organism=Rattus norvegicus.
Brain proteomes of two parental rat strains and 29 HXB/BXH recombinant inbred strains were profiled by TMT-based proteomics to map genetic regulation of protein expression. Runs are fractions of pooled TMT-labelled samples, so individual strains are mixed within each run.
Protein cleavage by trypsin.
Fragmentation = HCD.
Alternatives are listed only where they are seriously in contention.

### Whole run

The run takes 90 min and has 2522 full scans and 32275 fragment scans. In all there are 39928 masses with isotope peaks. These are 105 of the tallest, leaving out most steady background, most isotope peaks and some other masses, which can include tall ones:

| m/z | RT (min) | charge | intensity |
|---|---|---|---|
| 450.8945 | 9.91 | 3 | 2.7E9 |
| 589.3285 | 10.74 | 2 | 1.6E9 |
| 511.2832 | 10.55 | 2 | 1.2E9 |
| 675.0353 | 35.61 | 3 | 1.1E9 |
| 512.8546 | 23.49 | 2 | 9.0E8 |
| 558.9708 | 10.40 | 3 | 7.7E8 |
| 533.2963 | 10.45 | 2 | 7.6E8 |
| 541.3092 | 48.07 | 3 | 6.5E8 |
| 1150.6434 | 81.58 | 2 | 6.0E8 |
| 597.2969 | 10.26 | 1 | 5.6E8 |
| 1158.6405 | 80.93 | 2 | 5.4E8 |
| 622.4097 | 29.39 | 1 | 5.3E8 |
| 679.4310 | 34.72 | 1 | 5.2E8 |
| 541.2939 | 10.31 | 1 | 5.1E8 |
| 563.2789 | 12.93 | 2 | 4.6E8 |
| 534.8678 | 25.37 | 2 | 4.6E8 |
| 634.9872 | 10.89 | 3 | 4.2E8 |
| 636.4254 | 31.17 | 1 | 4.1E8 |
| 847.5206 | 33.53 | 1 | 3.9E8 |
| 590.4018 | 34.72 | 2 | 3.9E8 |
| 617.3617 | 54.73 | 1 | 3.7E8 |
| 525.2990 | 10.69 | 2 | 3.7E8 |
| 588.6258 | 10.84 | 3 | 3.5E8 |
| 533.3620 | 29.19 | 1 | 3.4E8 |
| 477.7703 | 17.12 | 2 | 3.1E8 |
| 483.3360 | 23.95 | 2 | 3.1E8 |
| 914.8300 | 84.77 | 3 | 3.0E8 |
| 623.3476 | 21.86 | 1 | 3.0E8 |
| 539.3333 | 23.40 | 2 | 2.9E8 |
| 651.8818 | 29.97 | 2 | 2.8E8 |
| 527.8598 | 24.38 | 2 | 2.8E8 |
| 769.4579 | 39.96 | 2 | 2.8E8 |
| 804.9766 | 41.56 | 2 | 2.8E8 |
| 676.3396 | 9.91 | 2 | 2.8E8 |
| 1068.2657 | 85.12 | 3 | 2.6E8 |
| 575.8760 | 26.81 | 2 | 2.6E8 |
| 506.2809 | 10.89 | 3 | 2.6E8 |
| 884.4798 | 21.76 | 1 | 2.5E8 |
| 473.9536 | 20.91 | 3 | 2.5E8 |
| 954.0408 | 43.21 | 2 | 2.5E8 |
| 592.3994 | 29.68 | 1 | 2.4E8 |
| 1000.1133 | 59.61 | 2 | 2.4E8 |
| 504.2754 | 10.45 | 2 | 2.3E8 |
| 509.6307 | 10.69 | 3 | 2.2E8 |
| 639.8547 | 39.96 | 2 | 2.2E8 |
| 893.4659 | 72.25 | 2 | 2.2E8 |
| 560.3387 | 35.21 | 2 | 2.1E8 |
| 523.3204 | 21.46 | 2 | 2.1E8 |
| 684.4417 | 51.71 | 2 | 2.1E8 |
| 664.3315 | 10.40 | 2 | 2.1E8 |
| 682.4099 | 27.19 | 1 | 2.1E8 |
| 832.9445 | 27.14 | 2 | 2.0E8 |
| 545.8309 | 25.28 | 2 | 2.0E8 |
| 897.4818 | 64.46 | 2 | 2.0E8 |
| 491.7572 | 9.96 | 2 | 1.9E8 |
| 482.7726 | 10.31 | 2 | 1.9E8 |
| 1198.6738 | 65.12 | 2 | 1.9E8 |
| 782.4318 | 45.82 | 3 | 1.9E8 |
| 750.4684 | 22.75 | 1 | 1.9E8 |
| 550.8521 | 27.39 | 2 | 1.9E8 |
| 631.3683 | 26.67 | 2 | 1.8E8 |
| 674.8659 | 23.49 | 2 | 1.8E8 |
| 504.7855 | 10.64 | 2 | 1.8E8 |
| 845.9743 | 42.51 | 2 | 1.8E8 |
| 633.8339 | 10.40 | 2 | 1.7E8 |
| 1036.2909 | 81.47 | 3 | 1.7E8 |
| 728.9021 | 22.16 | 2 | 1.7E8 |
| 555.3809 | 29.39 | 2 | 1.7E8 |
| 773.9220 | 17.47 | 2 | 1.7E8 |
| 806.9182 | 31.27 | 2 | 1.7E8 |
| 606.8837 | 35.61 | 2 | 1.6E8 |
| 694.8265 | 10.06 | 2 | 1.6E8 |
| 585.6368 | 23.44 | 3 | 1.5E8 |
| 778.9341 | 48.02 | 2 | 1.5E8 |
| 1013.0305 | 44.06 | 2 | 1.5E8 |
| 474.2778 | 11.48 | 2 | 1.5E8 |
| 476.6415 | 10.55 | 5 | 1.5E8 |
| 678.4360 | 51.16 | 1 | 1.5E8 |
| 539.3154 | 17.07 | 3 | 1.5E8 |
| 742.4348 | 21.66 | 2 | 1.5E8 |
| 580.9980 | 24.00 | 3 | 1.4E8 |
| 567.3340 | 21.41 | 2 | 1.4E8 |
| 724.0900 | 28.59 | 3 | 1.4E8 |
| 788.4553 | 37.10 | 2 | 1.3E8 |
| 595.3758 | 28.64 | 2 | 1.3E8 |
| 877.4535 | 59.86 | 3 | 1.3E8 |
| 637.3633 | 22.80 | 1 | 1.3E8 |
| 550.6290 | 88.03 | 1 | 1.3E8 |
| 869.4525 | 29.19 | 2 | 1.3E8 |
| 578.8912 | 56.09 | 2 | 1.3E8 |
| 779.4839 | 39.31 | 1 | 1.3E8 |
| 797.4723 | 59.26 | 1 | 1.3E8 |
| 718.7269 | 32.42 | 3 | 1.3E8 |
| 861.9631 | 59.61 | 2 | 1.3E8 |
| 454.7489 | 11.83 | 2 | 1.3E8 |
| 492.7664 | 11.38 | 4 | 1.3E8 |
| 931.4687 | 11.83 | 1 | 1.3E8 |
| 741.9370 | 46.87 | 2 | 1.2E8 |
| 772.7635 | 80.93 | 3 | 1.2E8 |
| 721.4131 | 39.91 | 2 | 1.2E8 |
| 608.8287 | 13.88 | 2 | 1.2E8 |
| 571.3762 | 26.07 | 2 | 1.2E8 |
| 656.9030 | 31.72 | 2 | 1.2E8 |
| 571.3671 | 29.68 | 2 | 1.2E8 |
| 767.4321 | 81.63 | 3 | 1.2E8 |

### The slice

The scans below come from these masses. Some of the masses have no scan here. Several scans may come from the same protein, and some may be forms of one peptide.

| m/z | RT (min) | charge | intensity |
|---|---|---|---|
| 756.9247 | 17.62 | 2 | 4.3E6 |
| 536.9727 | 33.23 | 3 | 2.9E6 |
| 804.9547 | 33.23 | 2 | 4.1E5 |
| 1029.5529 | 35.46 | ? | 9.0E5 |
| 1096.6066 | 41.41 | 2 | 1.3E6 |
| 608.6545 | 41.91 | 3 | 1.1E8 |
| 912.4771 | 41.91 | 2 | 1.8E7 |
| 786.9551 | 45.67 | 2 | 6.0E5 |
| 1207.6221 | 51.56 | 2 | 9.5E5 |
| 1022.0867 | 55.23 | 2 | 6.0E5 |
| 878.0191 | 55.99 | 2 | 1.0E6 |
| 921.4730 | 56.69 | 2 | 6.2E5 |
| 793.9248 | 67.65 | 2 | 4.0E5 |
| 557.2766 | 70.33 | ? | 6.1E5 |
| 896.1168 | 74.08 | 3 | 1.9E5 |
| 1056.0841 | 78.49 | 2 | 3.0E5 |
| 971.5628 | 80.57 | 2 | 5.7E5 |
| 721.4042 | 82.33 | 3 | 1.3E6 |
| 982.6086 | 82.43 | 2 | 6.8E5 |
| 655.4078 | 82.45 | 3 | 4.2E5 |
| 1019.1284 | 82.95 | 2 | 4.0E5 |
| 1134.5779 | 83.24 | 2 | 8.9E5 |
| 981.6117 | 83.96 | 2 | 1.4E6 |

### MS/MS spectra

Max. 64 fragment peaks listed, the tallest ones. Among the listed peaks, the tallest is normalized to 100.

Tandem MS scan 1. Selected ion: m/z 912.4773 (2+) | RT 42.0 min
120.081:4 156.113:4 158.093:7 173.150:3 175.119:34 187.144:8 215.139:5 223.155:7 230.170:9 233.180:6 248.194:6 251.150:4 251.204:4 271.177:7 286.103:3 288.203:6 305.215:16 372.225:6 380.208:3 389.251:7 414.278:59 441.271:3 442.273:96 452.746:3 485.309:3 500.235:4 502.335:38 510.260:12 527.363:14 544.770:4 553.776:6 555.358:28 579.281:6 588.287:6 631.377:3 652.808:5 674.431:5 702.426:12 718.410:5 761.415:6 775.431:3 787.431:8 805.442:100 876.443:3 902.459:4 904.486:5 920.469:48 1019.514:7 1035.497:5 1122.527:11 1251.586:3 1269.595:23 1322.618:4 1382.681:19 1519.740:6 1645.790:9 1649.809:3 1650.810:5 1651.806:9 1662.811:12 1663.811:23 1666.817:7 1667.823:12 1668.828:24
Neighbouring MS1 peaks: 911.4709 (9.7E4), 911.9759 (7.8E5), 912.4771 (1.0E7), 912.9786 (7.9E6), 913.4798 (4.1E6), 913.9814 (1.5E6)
Putative peptide: (+304.21)-HIFSDDSSELTIR, 0.99
Annotation: 175.119 [y1], 288.203 [y2], 389.251 [y3], 502.335 [y4], 631.377 [y5], 718.410 [y6], 805.442 [y7], 920.469 [y8], 1035.497 [y9], 1122.527 [y10], 1269.595 [y11], 1382.681 [y12], 442.273 [b1], 555.358 [b2], 702.426 [b3], 904.486 [b5], 1019.514 [b6], 510.260 [b6++], 553.776 [b7++], 1322.618 [b9], 158.093 [y1-NH3], 271.177 [y2-NH3], 372.225 [y3-NH3], 485.309 [y4-NH3], 787.431 [y7-H2O], 902.459 [y8-H2O], 1251.586 [y11-H2O], 544.770 [b7-H2O++], 588.287 [b8-H2O++], 652.808 [b9-H2O++], 414.278 [a1], 527.363 [a2], 674.431 [a3], 187.144 [int(LT-CO)], 215.139 [int(LT)], 120.081 [imm F], 305.215 [cleaved tag]

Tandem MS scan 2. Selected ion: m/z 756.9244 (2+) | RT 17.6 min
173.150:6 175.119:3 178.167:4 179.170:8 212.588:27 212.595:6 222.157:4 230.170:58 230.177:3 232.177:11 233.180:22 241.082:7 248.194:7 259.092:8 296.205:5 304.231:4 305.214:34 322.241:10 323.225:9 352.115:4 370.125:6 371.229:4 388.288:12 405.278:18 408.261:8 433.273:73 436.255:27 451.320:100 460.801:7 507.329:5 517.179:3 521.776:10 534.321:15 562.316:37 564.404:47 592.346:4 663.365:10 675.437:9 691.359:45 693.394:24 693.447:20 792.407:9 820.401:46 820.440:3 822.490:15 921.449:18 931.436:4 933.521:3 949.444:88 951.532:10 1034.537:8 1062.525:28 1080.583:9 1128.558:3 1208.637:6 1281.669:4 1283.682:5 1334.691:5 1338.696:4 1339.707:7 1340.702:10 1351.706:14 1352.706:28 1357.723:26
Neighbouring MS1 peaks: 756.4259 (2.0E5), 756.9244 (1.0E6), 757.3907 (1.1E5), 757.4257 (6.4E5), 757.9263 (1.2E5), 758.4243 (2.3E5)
Putative peptide: (+304.21)-QEEEEIK(+304.21), 0.60; else (+304.21)-QEEEELK(+304.21), 0.35
Annotation, taking the likeliest candidate: 451.320 [y1], 564.404 [y2], 693.447 [y3], 822.490 [y4], 951.532 [y5], 1080.583 [y6], 433.273 [b1], 562.316 [b2], 691.359 [b3], 820.401 [b4], 949.444 [b5], 1062.525 [b6], 675.437 [y3-H2O], 933.521 [y5-H2O], 931.436 [b5-H2O], 405.278 [a1], 534.321 [a2], 663.365 [a3], 792.407 [a4], 921.449 [a5], 1034.537 [a6], 241.082 [int(EE-H2O)], 259.092 [int(EE)], 517.179 [int(EEEE)], 305.214 [cleaved tag]

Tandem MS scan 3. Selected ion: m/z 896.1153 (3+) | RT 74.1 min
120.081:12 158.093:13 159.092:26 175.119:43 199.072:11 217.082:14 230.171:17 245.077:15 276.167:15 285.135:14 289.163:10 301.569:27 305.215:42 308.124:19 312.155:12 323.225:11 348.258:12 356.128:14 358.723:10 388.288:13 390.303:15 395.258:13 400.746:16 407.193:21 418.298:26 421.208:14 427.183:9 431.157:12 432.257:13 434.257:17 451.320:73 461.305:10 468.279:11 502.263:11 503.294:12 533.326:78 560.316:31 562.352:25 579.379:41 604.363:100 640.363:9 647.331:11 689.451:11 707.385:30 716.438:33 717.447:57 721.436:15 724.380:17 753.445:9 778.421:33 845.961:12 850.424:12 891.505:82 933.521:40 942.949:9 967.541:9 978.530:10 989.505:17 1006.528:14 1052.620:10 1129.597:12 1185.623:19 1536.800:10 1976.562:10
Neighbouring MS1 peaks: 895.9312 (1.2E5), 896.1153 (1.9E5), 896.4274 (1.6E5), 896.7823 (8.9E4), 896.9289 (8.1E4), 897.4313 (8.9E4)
Putative peptide: (+304.21)-LDAITDEENDM(+15.99)LDLAFGLTNR, 0.99
Annotation: 175.119 [y1], 289.163 [y2], 503.294 [y4], 560.316 [y5], 707.385 [y6], 778.421 [y7], 891.505 [y8], 1006.528 [y9], 418.298 [b1], 533.326 [b2], 604.363 [b3], 717.447 [b4], 933.521 [b6], 158.093 [y1-NH3], 989.505 [y9-NH3], 390.303 [a1], 689.451 [a4], 199.072 [int(TD-H2O)], 217.082 [int(TD)], 245.077 [int(DE)], 120.081 [imm F], 305.215 [cleaved tag]

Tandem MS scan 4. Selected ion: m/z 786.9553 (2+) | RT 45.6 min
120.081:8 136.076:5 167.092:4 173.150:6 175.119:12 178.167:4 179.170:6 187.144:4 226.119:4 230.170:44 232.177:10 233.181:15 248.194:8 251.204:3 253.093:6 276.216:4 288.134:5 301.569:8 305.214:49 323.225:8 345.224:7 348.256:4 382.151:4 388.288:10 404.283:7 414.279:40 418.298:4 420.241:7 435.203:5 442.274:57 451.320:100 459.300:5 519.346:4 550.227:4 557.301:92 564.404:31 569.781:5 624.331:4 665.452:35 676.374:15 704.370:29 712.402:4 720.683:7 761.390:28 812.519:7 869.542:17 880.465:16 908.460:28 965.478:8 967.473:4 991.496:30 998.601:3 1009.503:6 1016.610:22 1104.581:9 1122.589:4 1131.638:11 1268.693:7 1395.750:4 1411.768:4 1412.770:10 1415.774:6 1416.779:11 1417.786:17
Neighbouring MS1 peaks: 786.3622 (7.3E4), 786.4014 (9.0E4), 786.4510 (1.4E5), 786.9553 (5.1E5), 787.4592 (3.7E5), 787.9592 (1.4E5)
Putative peptide: (+304.21)-HDFGFTIK(+304.21), 0.99
Annotation: 451.320 [y1], 564.404 [y2], 665.452 [y3], 812.519 [y4], 869.542 [y5], 1016.610 [y6], 1131.638 [y7], 442.274 [b1], 557.301 [b2], 704.370 [b3], 761.390 [b4], 908.460 [b5], 1009.503 [b6], 1122.589 [b7], 998.601 [y6-H2O], 991.496 [b6-H2O], 1104.581 [b7-H2O], 414.279 [a1], 676.374 [a3], 880.465 [a5], 120.081 [imm F], 305.214 [cleaved tag]

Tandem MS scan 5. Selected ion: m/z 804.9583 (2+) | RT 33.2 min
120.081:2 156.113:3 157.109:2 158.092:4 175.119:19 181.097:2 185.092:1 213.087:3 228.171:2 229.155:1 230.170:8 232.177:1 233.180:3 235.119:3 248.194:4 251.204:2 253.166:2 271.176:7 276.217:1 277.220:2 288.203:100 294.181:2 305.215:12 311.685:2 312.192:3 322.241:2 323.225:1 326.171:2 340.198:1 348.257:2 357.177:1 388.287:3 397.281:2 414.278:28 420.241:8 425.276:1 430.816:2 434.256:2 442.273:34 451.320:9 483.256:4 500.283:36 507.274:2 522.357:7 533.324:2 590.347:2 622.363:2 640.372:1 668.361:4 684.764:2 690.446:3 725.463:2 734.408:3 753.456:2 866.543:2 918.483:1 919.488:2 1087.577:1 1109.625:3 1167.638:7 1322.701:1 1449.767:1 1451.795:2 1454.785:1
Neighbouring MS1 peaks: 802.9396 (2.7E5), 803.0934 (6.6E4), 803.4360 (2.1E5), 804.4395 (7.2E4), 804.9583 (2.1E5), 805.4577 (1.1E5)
Putative peptide: (+304.21)-HPTLLQDPDLR, 0.99
Annotation: 175.119 [y1], 288.203 [y2], 500.283 [y4], 1167.638 [y10], 442.273 [b1], 640.372 [b3], 753.456 [b4], 866.543 [b5], 1109.625 [b7], 157.109 [y1-H2O], 158.092 [y1-NH3], 271.176 [y2-NH3], 483.256 [y4-NH3], 622.363 [b3-H2O], 414.278 [a1], 725.463 [a4], 185.092 [int(DP-CO)], 213.087 [int(DP)], 294.181 [int(PTL-H2O)], 312.192 [int(PTL)], 326.171 [int(PDL)], 357.177 [int(LQD)], 425.276 [int(PTLL)], 668.361 [int(PTLLQD)], 305.215 [cleaved tag]

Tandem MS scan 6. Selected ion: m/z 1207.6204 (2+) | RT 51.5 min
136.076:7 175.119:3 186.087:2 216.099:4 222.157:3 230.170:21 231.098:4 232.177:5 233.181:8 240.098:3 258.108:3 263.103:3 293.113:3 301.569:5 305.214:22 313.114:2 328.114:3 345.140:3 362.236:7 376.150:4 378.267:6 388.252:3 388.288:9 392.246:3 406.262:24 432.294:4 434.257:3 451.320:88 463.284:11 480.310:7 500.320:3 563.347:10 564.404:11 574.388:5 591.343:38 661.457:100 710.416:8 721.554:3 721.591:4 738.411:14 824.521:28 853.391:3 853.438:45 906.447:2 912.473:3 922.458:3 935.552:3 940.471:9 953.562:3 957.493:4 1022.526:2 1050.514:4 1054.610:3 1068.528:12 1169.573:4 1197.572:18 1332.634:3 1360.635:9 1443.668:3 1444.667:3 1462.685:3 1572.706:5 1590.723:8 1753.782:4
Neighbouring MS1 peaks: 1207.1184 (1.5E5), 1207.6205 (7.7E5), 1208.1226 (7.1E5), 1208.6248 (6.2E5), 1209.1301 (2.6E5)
Putative peptide: (+304.21)-TGQFDSQEYTEYPLK(+304.21), 0.99
Annotation: 451.320 [y1], 564.404 [y2], 661.457 [y3], 824.521 [y4], 953.562 [y5], 1054.610 [y6], 406.262 [b1], 463.284 [b2], 591.343 [b3], 738.411 [b4], 853.438 [b5], 940.471 [b6], 1068.528 [b7], 1197.572 [b8], 1360.635 [b9], 1590.723 [b11], 1753.782 [b12], 935.552 [y5-H2O], 922.458 [b6-H2O], 1050.514 [b7-H2O], 1443.668 [b10-H2O], 1444.667 [b10-NH3], 1572.706 [b11-H2O], 378.267 [a1], 563.347 [a3], 710.416 [a4], 912.473 [a6], 1169.573 [a8], 1332.634 [a9], 186.087 [int(GQ)], 216.099 [int(SQ)], 231.098 [int(TE)], 240.098 [int(QE-H2O)], 258.108 [int(QE)], 263.103 [int(FD)], 293.113 [int(EY)], 345.140 [int(SQE)], 136.076 [imm Y], 305.214 [cleaved tag]

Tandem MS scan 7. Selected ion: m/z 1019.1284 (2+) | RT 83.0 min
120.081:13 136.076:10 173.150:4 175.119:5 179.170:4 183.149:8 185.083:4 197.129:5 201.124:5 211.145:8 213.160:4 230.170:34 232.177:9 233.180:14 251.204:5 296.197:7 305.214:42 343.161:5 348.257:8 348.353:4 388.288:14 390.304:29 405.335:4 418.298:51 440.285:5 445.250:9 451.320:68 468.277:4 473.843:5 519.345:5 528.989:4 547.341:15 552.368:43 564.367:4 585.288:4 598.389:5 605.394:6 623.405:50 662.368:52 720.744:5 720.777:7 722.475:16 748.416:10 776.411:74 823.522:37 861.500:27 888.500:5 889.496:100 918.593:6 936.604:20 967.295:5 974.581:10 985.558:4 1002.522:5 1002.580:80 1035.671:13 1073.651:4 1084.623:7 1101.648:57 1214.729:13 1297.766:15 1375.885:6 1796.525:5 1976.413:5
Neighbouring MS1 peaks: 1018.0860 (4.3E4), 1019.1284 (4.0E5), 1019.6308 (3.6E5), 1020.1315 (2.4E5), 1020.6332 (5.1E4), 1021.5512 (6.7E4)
Putative peptide: (+304.21)-LEDNLLVLTVATK(+304.21), 0.99
Annotation: 451.320 [y1], 552.368 [y2], 623.405 [y3], 722.475 [y4], 823.522 [y5], 936.604 [y6], 1035.671 [y7], 1375.885 [y10], 418.298 [b1], 547.341 [b2], 662.368 [b3], 776.411 [b4], 889.496 [b5], 1002.580 [b6], 1101.648 [b7], 1214.729 [b8], 605.394 [y3-H2O], 918.593 [y6-H2O], 985.558 [b6-NH3], 1084.623 [b7-NH3], 1297.766 [b9-H2O], 390.304 [a1], 519.345 [a2], 748.416 [a4], 861.500 [a5], 974.581 [a6], 1073.651 [a7], 201.124 [int(TV)], 213.160 [int(LV)], 343.161 [int(DNL)], 440.285 [int(NLLV)], 305.214 [cleaved tag]

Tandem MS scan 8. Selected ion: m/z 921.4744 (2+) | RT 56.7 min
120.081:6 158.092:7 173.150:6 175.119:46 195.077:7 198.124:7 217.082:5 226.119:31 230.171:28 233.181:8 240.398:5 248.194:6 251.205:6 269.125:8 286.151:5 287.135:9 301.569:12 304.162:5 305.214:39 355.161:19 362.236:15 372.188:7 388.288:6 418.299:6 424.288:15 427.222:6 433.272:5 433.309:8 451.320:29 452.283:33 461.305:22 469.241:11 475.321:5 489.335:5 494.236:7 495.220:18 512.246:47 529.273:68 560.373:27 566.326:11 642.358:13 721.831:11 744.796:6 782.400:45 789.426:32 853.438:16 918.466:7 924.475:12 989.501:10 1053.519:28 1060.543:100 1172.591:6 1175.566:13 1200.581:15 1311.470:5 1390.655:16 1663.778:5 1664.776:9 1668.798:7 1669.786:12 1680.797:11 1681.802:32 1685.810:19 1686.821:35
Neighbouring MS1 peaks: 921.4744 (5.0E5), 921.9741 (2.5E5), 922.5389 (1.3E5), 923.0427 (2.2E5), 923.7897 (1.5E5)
Putative peptide: (+304.21)-FNTDAAEFIPQER, 0.99
Annotation: 175.119 [y1], 304.162 [y2], 529.273 [y4], 642.358 [y5], 789.426 [y6], 918.466 [y7], 989.501 [y8], 1060.543 [y9], 1175.566 [y10], 1390.655 [y12], 452.283 [b1], 566.326 [b2], 782.400 [b4], 853.438 [b5], 924.475 [b6], 1053.519 [b7], 1200.581 [b8], 158.092 [y1-NH3], 286.151 [y2-H2O], 287.135 [y2-NH3], 512.246 [y4-NH3], 424.288 [a1], 1172.591 [a8], 198.124 [int(PQ-CO)], 217.082 [int(TD)], 226.119 [int(PQ)], 355.161 [int(PQE)], 120.081 [imm F], 305.214 [cleaved tag]

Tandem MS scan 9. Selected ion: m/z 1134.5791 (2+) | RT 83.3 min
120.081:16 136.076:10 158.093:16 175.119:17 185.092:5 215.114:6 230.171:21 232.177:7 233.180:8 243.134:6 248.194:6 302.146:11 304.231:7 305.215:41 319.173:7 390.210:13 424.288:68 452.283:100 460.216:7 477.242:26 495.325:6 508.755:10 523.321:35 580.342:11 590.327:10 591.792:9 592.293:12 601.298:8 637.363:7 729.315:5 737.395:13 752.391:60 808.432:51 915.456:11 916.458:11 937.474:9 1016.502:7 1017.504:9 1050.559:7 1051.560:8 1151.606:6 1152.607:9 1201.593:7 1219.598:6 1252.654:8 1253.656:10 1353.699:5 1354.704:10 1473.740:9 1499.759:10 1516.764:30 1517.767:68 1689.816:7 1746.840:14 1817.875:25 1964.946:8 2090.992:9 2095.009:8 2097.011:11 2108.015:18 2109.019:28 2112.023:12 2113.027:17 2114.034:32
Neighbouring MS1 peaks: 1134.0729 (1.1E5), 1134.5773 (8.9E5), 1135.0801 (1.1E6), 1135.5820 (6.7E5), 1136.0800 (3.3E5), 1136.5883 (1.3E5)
Putative peptide: (+304.21)-FAGGDYTTTLEAFISASGR, 0.99
Annotation: 175.119 [y1], 319.173 [y3], 390.210 [y4], 477.242 [y5], 590.327 [y6], 737.395 [y7], 808.432 [y8], 937.474 [y9], 1050.559 [y10], 1151.606 [y11], 1252.654 [y12], 1353.699 [y13], 1516.764 [y14], 452.283 [b1], 523.321 [b2], 580.342 [b3], 637.363 [b4], 752.391 [b5], 915.456 [b6], 1016.502 [b7], 158.093 [y1-NH3], 215.114 [y2-NH3], 302.146 [y3-NH3], 460.216 [y5-NH3], 424.288 [a1], 495.325 [a2], 243.134 [int(LE)], 120.081 [imm F], 136.076 [imm Y], 305.215 [cleaved tag], 916.458 [b6 13C], 1017.504 [b7 13C], 1051.560 [y10 13C], 1253.656 [y12 13C]

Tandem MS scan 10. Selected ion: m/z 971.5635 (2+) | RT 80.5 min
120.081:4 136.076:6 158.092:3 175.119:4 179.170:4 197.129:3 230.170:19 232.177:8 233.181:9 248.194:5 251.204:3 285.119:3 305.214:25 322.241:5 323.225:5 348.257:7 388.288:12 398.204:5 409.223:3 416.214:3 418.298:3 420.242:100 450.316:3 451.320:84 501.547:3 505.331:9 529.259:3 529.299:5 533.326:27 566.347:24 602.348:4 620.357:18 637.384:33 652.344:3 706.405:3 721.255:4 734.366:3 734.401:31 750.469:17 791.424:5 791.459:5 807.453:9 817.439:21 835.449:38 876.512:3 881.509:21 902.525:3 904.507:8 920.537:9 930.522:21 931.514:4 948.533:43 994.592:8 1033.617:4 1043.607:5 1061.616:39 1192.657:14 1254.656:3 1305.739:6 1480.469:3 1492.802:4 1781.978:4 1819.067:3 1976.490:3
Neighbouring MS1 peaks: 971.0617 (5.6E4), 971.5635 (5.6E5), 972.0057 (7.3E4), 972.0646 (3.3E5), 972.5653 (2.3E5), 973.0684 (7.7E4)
Putative peptide: (+304.21)-DISNTLIMLADK(+304.21), 0.99
Annotation: 451.320 [y1], 566.347 [y2], 637.384 [y3], 750.469 [y4], 881.509 [y5], 994.592 [y6], 420.242 [b1], 533.326 [b2], 620.357 [b3], 734.401 [b4], 835.449 [b5], 948.533 [b6], 1061.616 [b7], 1192.657 [b8], 1305.739 [b9], 602.348 [b3-H2O], 817.439 [b5-H2O], 930.522 [b6-H2O], 931.514 [b6-NH3], 1043.607 [b7-H2O], 505.331 [a2], 706.405 [a4], 807.453 [a5], 920.537 [a6], 1033.617 [a7], 416.214 [int(ISNT)], 305.214 [cleaved tag]

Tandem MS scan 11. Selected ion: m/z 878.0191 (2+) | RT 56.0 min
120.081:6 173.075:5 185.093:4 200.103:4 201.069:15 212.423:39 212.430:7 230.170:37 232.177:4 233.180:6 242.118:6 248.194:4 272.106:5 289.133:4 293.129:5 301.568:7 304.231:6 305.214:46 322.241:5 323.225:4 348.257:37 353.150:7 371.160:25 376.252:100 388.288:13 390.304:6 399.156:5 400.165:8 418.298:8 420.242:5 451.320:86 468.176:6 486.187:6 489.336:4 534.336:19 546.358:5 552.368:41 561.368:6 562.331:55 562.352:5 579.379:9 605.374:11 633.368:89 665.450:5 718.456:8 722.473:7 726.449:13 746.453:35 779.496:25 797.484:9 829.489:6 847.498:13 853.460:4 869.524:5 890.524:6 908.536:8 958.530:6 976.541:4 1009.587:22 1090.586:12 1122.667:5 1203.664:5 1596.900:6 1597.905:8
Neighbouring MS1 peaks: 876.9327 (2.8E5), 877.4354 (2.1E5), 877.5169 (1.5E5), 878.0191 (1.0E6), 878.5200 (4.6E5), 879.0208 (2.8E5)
Putative peptide: (+304.21)-AWAITEGGITK(+304.21), 0.99
Annotation: 451.320 [y1], 552.368 [y2], 665.450 [y3], 722.473 [y4], 779.496 [y5], 908.536 [y6], 1009.587 [y7], 1122.667 [y8], 376.252 [b1], 562.331 [b2], 633.368 [b3], 746.453 [b4], 847.498 [b5], 976.541 [b6], 1090.586 [b8], 1203.664 [b9], 890.524 [y6-H2O], 829.489 [b5-H2O], 958.530 [b6-H2O], 348.257 [a1], 534.336 [a2], 605.374 [a3], 718.456 [a4], 305.214 [cleaved tag]

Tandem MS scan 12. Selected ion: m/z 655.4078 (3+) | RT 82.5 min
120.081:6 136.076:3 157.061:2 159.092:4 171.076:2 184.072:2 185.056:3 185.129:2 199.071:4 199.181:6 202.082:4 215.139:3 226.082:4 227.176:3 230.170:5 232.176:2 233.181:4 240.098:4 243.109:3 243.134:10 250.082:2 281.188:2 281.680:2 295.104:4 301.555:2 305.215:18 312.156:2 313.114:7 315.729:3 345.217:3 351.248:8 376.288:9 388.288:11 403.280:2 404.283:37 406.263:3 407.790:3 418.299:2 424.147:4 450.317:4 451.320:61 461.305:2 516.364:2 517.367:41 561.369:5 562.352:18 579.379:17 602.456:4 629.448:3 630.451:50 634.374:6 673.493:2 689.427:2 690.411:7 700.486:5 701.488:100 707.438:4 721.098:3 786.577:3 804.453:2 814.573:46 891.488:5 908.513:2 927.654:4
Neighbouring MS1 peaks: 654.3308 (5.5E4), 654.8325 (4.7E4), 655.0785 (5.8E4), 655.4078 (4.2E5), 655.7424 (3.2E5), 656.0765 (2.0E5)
Putative peptide: (+304.21)-VLIALLESNQQK(+304.21), 0.99
Annotation: 451.320 [y1], 579.379 [y2], 707.438 [y3], 908.513 [y5], 404.283 [b1], 517.367 [b2], 630.451 [b3], 701.488 [b4], 814.573 [b5], 927.654 [b6], 561.369 [y2-H2O], 562.352 [y2-NH3], 281.680 [y2-NH3++], 689.427 [y3-H2O], 690.411 [y3-NH3], 804.453 [y4-NH3], 891.488 [y5-NH3], 376.288 [a1], 602.456 [a3], 673.493 [a4], 786.577 [a5], 184.072 [int(SN-H2O)], 185.129 [int(IA)], 199.181 [int(LI-CO)], 202.082 [int(SN)], 215.139 [int(LE-CO)], 227.176 [int(LI)], 243.109 [int(NQ)], 243.134 [int(LE)], 305.215 [cleaved tag]

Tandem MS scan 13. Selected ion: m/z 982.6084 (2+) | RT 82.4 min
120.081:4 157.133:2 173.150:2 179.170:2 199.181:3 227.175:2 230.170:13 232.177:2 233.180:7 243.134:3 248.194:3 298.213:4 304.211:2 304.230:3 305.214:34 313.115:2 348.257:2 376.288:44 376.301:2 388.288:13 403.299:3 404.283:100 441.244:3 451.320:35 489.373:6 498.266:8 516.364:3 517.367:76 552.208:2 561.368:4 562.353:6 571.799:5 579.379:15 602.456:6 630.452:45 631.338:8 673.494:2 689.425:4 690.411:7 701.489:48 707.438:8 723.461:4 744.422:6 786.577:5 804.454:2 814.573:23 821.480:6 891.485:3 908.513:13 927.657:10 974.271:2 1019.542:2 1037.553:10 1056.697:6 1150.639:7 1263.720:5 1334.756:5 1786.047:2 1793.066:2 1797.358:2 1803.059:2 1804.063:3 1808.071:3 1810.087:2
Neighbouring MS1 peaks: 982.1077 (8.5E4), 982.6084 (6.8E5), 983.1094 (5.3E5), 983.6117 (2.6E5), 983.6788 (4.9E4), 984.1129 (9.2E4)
The same neutral mass as scan 12, in a different charge state and at about the same time. Recurring here: that scan's b3, b4, b5, b6, y1, y2, y3 and y5.
Putative peptide: (+304.21)-VLIALLESNQQK(+304.21), 0.99
Annotation: 451.320 [y1], 579.379 [y2], 707.438 [y3], 821.480 [y4], 908.513 [y5], 1037.553 [y6], 1150.639 [y7], 1263.720 [y8], 1334.756 [y9], 404.283 [b1], 517.367 [b2], 630.452 [b3], 701.489 [b4], 814.573 [b5], 927.657 [b6], 1056.697 [b7], 561.368 [y2-H2O], 562.353 [y2-NH3], 689.425 [y3-H2O], 690.411 [y3-NH3], 804.454 [y4-NH3], 891.485 [y5-NH3], 1019.542 [y6-H2O], 376.288 [a1], 489.373 [a2], 602.456 [a3], 673.494 [a4], 786.577 [a5], 199.181 [int(LI-CO)], 227.175 [int(LI)], 243.134 [int(LE)], 298.213 [int(LIA)], 305.214 [cleaved tag]

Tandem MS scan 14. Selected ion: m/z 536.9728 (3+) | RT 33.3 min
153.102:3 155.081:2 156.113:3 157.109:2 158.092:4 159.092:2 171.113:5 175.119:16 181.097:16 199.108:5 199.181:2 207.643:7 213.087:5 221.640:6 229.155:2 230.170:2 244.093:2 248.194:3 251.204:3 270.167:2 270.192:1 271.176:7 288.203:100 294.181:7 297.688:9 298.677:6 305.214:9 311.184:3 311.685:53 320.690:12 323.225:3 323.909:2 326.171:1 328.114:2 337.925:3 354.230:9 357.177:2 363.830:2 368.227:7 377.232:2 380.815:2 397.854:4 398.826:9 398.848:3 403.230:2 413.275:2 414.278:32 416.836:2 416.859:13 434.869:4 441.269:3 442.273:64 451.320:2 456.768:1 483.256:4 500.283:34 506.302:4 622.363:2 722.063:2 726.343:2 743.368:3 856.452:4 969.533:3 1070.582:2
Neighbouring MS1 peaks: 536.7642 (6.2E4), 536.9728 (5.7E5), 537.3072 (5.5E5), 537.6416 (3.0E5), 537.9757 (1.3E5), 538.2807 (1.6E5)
The same neutral mass as scan 5, at another charge and at about the same time. The peaks in common include that scan's b1, y1, y2 and y4.
Putative peptide: (+304.21)-HPTLLQDPDLR, 0.99
Annotation: 175.119 [y1], 288.203 [y2], 403.230 [y3], 500.283 [y4], 743.368 [y6], 856.452 [y7], 969.533 [y8], 1070.582 [y9], 442.273 [b1], 221.640 [b1++], 270.167 [b2++], 320.690 [b3++], 377.232 [b4++], 157.109 [y1-H2O], 158.092 [y1-NH3], 270.192 [y2-H2O], 271.176 [y2-NH3], 483.256 [y4-NH3], 726.343 [y6-NH3], 622.363 [b3-H2O], 311.685 [b3-H2O++], 368.227 [b4-H2O++], 414.278 [a1], 171.113 [int(PT-CO)], 181.097 [int(PT-H2O)], 199.108 [int(PT)], 213.087 [int(DP)], 244.093 [int(QD)], 326.171 [int(PDL)], 328.114 [int(DPD)], 357.177 [int(LQD)], 305.214 [cleaved tag]

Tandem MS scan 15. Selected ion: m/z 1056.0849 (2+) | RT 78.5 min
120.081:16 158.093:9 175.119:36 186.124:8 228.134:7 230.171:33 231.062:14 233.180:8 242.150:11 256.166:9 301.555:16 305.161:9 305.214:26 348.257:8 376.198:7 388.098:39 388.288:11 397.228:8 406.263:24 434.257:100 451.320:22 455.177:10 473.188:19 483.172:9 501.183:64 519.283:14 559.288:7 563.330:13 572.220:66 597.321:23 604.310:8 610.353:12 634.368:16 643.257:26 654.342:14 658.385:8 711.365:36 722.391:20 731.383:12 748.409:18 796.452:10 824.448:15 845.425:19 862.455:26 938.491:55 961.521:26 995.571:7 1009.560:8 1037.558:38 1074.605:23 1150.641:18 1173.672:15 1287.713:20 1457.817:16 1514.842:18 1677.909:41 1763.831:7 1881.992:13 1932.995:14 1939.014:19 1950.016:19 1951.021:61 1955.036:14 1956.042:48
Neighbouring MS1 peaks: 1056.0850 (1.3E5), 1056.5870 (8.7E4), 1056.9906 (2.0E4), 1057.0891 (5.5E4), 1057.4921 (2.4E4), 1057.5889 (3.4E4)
Putative peptide: (+304.21)-EYGGLNVLVNNAGIAFR, 0.99
Annotation: 175.119 [y1], 563.330 [y5], 634.368 [y6], 748.409 [y7], 862.455 [y8], 961.521 [y9], 1074.605 [y10], 1173.672 [y11], 1287.713 [y12], 1457.817 [y14], 1514.842 [y15], 1677.909 [y16], 434.257 [b1], 597.321 [b2], 654.342 [b3], 711.365 [b4], 824.448 [b5], 938.491 [b6], 1037.558 [b7], 1150.641 [b8], 158.093 [y1-NH3], 305.161 [y2-NH3], 376.198 [y3-NH3], 731.383 [y7-NH3], 845.425 [y8-NH3], 406.263 [a1], 796.452 [a5], 1009.560 [a7], 228.134 [int(LN)], 242.150 [int(AGI)], 120.081 [imm F], 305.214 [cleaved tag]

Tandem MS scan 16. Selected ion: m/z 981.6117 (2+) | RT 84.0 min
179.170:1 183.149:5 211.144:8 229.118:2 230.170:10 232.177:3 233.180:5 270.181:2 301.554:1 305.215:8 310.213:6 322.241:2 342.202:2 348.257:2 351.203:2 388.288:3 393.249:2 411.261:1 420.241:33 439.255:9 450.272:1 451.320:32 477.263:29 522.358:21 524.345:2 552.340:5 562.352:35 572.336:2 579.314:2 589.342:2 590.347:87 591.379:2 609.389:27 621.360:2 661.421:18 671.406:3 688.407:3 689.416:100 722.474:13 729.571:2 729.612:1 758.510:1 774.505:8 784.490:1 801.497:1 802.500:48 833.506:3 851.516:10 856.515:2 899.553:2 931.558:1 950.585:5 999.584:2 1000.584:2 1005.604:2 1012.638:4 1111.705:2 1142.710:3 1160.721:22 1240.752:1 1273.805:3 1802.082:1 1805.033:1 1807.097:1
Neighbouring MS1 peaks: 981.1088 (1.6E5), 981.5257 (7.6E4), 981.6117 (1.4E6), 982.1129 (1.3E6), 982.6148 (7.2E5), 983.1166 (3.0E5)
Putative peptide: (+304.21)-DGLVIPLVELSAK(+304.21), 0.99
Annotation: 451.320 [y1], 522.358 [y2], 609.389 [y3], 722.474 [y4], 851.516 [y5], 950.585 [y6], 1160.721 [y8], 1273.805 [y9], 420.241 [b1], 477.263 [b2], 590.347 [b3], 689.416 [b4], 802.500 [b5], 899.553 [b6], 1012.638 [b7], 1111.705 [b8], 1240.752 [b9], 591.379 [y3-H2O], 833.506 [y5-H2O], 1142.710 [y8-H2O], 572.336 [b3-H2O], 671.406 [b4-H2O], 784.490 [b5-H2O], 562.352 [a3], 661.421 [a4], 774.505 [a5], 183.149 [int(IP-CO)], 211.144 [int(IP)], 229.118 [int(VE)], 270.181 [int(GLV)], 310.213 [int(VIP)], 342.202 [int(LVE)], 439.255 [int(PLVE)], 552.340 [int(PLVEL)], 305.215 [cleaved tag]

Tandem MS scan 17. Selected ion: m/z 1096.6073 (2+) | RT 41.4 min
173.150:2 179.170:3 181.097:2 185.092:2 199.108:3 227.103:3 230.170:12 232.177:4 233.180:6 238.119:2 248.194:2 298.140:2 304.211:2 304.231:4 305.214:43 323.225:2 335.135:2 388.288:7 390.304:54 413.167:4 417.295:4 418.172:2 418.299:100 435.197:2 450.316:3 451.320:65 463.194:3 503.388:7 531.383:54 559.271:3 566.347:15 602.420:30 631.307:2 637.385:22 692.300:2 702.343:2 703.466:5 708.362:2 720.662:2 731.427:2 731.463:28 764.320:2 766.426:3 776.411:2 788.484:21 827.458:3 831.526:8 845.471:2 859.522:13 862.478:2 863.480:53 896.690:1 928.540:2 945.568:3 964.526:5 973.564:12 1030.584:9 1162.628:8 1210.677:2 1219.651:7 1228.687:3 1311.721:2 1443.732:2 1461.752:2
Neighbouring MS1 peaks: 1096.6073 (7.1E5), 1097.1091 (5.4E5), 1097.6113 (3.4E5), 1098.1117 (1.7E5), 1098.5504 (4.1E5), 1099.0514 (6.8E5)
Putative peptide: (+304.21)-IIAEGANGPTTPEADK(+304.21), 0.99
Annotation: 451.320 [y1], 566.347 [y2], 637.385 [y3], 766.426 [y4], 863.480 [y5], 964.526 [y6], 1162.628 [y8], 1219.651 [y9], 1461.752 [y12], 418.299 [b1], 531.383 [b2], 602.420 [b3], 731.463 [b4], 788.484 [b5], 859.522 [b6], 973.564 [b7], 1030.584 [b8], 1228.687 [b10], 845.471 [y5-H2O], 1443.732 [y12-H2O], 1210.677 [b10-H2O], 1311.721 [b11-H2O], 390.304 [a1], 503.388 [a2], 703.466 [a4], 831.526 [a6], 945.568 [a7], 181.097 [int(PT-H2O)], 199.108 [int(PT)], 227.103 [int(PE)], 298.140 [int(PEA)], 413.167 [int(PEAD)], 305.214 [cleaved tag]

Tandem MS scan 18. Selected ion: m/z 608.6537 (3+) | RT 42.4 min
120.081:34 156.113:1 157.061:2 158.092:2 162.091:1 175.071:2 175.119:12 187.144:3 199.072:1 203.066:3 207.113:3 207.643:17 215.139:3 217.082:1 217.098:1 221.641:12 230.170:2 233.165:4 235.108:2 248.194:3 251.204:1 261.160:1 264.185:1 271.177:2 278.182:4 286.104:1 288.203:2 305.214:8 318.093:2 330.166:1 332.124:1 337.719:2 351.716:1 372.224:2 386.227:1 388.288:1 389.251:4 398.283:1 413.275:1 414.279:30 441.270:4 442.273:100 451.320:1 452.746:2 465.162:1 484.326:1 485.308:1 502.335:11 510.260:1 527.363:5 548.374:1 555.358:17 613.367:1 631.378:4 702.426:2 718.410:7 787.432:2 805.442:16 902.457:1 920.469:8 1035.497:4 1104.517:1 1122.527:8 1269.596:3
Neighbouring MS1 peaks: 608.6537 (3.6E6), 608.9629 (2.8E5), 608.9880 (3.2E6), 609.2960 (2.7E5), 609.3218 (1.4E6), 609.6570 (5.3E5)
The same neutral mass as scan 1, at another charge and at about the same time. Shared peaks include that scan's y4, y5, y6, y7, y8, y9, y10 and y11.
Putative peptide: (+304.21)-HIFSDDSSELTIR, 0.99
Annotation: 175.119 [y1], 288.203 [y2], 389.251 [y3], 502.335 [y4], 631.378 [y5], 718.410 [y6], 805.442 [y7], 920.469 [y8], 1035.497 [y9], 1122.527 [y10], 1269.596 [y11], 442.273 [b1], 221.641 [b1++], 555.358 [b2], 278.182 [b2++], 702.426 [b3], 351.716 [b3++], 452.746 [b5++], 510.260 [b6++], 158.092 [y1-NH3], 271.177 [y2-NH3], 372.224 [y3-NH3], 484.326 [y4-H2O], 485.308 [y4-NH3], 613.367 [y5-H2O], 787.432 [y7-H2O], 902.457 [y8-H2O], 1104.517 [y10-H2O], 386.227 [b4-H2O++], 414.279 [a1], 527.363 [a2], 157.061 [int(SS-H2O)], 175.071 [int(SS)], 187.144 [int(LT-CO)], 199.072 [int(SE-H2O)], 203.066 [int(SD)], 207.113 [int(FS-CO)], 215.139 [int(LT)], 217.082 [int(SE)], 217.098 [int(FS-H2O)], 233.165 [int(IF-CO)], 235.108 [int(FS)], 261.160 [int(IF)], 318.093 [int(SDD)], 330.166 [int(SEL)], 465.162 [int(FSDD)], 120.081 [imm F], 305.214 [cleaved tag]

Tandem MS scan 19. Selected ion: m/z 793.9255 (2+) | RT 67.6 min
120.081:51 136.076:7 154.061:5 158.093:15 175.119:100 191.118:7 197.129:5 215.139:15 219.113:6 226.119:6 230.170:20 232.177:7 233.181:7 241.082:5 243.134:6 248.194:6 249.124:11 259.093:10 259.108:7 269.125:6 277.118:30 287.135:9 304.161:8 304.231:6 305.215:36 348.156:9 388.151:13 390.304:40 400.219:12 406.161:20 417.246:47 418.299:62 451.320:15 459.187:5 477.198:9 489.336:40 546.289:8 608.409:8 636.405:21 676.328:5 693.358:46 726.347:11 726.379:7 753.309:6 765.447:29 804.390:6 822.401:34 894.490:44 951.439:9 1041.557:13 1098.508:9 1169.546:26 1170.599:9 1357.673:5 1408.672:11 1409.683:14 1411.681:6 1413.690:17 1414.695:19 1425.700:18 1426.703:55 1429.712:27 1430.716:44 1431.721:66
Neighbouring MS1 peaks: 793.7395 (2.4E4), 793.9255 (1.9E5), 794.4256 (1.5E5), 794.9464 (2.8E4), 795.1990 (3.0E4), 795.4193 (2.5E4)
Putative peptide: (+304.21)-LAFEEFELER, 0.99
Annotation: 175.119 [y1], 304.161 [y2], 417.246 [y3], 546.289 [y4], 693.358 [y5], 822.401 [y6], 951.439 [y7], 1098.508 [y8], 1169.546 [y9], 418.299 [b1], 489.336 [b2], 636.405 [b3], 765.447 [b4], 894.490 [b5], 1041.557 [b6], 1170.599 [b7], 158.093 [y1-NH3], 287.135 [y2-NH3], 400.219 [y3-NH3], 676.328 [y5-NH3], 804.390 [y6-H2O], 390.304 [a1], 608.409 [a3], 191.118 [int(AF-CO)], 215.139 [int(EL-CO)], 219.113 [int(AF)], 241.082 [int(EE-H2O)], 243.134 [int(EL)], 249.124 [int(FE-CO)], 259.093 [int(EE)], 259.108 [int(FE-H2O)], 277.118 [int(FE)], 348.156 [int(AFE)], 388.151 [int(FEE-H2O)], 406.161 [int(FEE)], 477.198 [int(AFEE)], 120.081 [imm F], 305.215 [cleaved tag]

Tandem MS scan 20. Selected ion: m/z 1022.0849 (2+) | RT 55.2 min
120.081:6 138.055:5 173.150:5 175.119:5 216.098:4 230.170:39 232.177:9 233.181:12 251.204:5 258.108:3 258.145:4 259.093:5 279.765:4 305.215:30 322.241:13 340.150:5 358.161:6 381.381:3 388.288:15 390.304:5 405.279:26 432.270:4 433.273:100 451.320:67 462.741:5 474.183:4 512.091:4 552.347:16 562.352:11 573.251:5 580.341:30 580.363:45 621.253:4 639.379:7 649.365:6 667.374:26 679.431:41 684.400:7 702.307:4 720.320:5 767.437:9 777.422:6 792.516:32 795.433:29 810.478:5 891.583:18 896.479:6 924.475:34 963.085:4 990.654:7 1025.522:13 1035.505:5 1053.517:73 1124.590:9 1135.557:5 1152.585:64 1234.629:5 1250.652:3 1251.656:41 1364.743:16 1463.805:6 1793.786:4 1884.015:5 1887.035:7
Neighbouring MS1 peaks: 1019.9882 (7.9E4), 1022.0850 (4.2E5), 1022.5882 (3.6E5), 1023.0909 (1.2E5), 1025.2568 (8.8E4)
Putative peptide: (+304.21)-QFSQEEVVIVEK(+304.21), 0.99
Annotation: 451.320 [y1], 580.363 [y2], 679.431 [y3], 792.516 [y4], 891.583 [y5], 990.654 [y6], 433.273 [b1], 580.341 [b2], 667.374 [b3], 795.433 [b4], 924.475 [b5], 1053.517 [b6], 1152.585 [b7], 1251.656 [b8], 1364.743 [b9], 1463.805 [b10], 562.352 [y2-H2O], 649.365 [b3-H2O], 777.422 [b4-H2O], 1035.505 [b6-H2O], 1135.557 [b7-NH3], 1234.629 [b8-NH3], 405.279 [a1], 552.347 [a2], 639.379 [a3], 767.437 [a4], 896.479 [a5], 1025.522 [a6], 1124.590 [a7], 216.098 [int(SQ)], 258.108 [int(QE)], 259.093 [int(EE)], 340.150 [int(EEV-H2O)], 358.161 [int(EEV)], 474.183 [int(SQEE)], 120.081 [imm F], 305.215 [cleaved tag]

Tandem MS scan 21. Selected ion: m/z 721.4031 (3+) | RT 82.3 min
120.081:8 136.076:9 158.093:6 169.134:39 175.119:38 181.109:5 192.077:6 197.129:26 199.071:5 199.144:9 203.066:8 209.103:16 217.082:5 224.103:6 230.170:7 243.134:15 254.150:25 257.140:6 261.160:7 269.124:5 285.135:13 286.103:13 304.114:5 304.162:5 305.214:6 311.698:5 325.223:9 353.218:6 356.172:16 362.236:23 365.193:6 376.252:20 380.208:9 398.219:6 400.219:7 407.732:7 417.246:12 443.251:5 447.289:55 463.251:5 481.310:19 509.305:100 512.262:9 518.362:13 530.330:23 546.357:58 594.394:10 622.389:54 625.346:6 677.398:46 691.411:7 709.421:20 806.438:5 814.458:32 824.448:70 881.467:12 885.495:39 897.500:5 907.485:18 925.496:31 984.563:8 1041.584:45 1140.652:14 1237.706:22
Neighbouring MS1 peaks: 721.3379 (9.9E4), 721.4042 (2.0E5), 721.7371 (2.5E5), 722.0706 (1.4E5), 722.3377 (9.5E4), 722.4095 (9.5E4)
Putative peptide: (+304.21)-GFLSDTPVGVAHFILER, 0.99
Annotation: 175.119 [y1], 304.162 [y2], 417.246 [y3], 530.330 [y4], 677.398 [y5], 814.458 [y6], 407.732 [y6++], 885.495 [y7], 443.251 [y7++], 984.563 [y8], 1041.584 [y9], 1140.652 [y10], 1237.706 [y11], 362.236 [b1], 509.305 [b2], 622.389 [b3], 709.421 [b4], 824.448 [b5], 925.496 [b6], 158.093 [y1-NH3], 400.219 [y3-NH3], 691.411 [b4-H2O], 806.438 [b5-H2O], 907.485 [b6-H2O], 481.310 [a2], 594.394 [a3], 897.500 [a6], 169.134 [int(PV-CO)], 181.109 [int(AH-CO)], 197.129 [int(PV)], 199.071 [int(DT-H2O)], 203.066 [int(SD)], 209.103 [int(AH)], 217.082 [int(DT)], 243.134 [int(LE)], 254.150 [int(PVG)], 257.140 [int(HF-CO)], 261.160 [int(FL)], 285.135 [int(HF)], 286.103 [int(SDT-H2O)], 304.114 [int(SDT)], 353.218 [int(PVGV)], 356.172 [int(AHF)], 365.193 [int(GVAH)], 398.219 [int(HFI)], 120.081 [imm F], 305.214 [cleaved tag]

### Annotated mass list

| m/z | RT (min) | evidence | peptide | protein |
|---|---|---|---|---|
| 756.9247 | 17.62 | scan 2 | (+304.21)-QEEEEIK(+304.21) (I or L uncertain) | Iqsec2 |
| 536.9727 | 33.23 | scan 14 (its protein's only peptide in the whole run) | (+304.21)-HPTLLQDPDLR | Snx2 (rests on one peptide) |
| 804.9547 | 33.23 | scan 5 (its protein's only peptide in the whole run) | (+304.21)-HPTLLQDPDLR | Snx2 (rests on one peptide) |
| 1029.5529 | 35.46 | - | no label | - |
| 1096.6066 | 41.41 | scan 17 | (+304.21)-IIAEGANGPTTPEADK(+304.21) | Glud1 |
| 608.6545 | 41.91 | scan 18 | (+304.21)-HIFSDDSSELTIR | Ncam1 |
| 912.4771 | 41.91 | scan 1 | (+304.21)-HIFSDDSSELTIR | Ncam1 |
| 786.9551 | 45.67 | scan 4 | (+304.21)-HDFGFTIK(+304.21) | Lmo7 |
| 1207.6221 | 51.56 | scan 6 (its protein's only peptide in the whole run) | (+304.21)-TGQFDSQEYTEYPLK(+304.21) | Mdga2 (rests on one peptide) |
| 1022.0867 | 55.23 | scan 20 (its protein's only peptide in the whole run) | (+304.21)-QFSQEEVVIVEK(+304.21) | Tnfaip8l3 (rests on one peptide) |
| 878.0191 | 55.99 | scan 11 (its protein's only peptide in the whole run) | (+304.21)-AWAITEGGITK(+304.21) | Trim9 (rests on one peptide) |
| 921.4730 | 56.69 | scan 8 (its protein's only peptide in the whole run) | (+304.21)-FNTDAAEFIPQER | Nfx1 (rests on one peptide) |
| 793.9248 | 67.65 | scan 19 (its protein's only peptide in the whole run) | (+304.21)-LAFEEFELER | Csmd1 (rests on one peptide) |
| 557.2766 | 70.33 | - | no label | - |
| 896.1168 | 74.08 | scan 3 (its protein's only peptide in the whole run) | (+304.21)-LDAITDEENDM(+15.99)LDLAFGLTNR | Fdx1 (rests on one peptide) |
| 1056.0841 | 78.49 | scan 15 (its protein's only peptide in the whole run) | (+304.21)-EYGGLNVLVNNAGIAFR | Cbr3 (rests on one peptide) |
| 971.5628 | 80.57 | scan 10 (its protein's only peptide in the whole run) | (+304.21)-DISNTLIMLADK(+304.21) | Mta3 (rests on one peptide) |
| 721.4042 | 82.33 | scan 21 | (+304.21)-GFLSDTPVGVAHFILER | Iqsec2 |
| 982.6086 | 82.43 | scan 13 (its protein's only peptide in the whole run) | (+304.21)-VLIALLESNQQK(+304.21) | Sars2 (rests on one peptide) |
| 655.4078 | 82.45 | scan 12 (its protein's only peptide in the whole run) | (+304.21)-VLIALLESNQQK(+304.21) | Sars2 (rests on one peptide) |
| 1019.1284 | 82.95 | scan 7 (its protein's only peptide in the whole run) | (+304.21)-LEDNLLVLTVATK(+304.21) | Plod1 (rests on one peptide) |
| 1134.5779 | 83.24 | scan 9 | (+304.21)-FAGGDYTTTLEAFISASGR | Eprs1 |
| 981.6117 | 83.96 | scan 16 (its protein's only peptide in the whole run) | (+304.21)-DGLVIPLVELSAK(+304.21) | Zswim8 (rests on one peptide) |

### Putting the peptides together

- Scans 2 and 21: 2 peptides of IQ motif and Sec7 domain ArfGEF 2 (Iqsec2, A0A8I6GKX8). These scans cover residues 308-314 and 779-795 of its 1488 residues.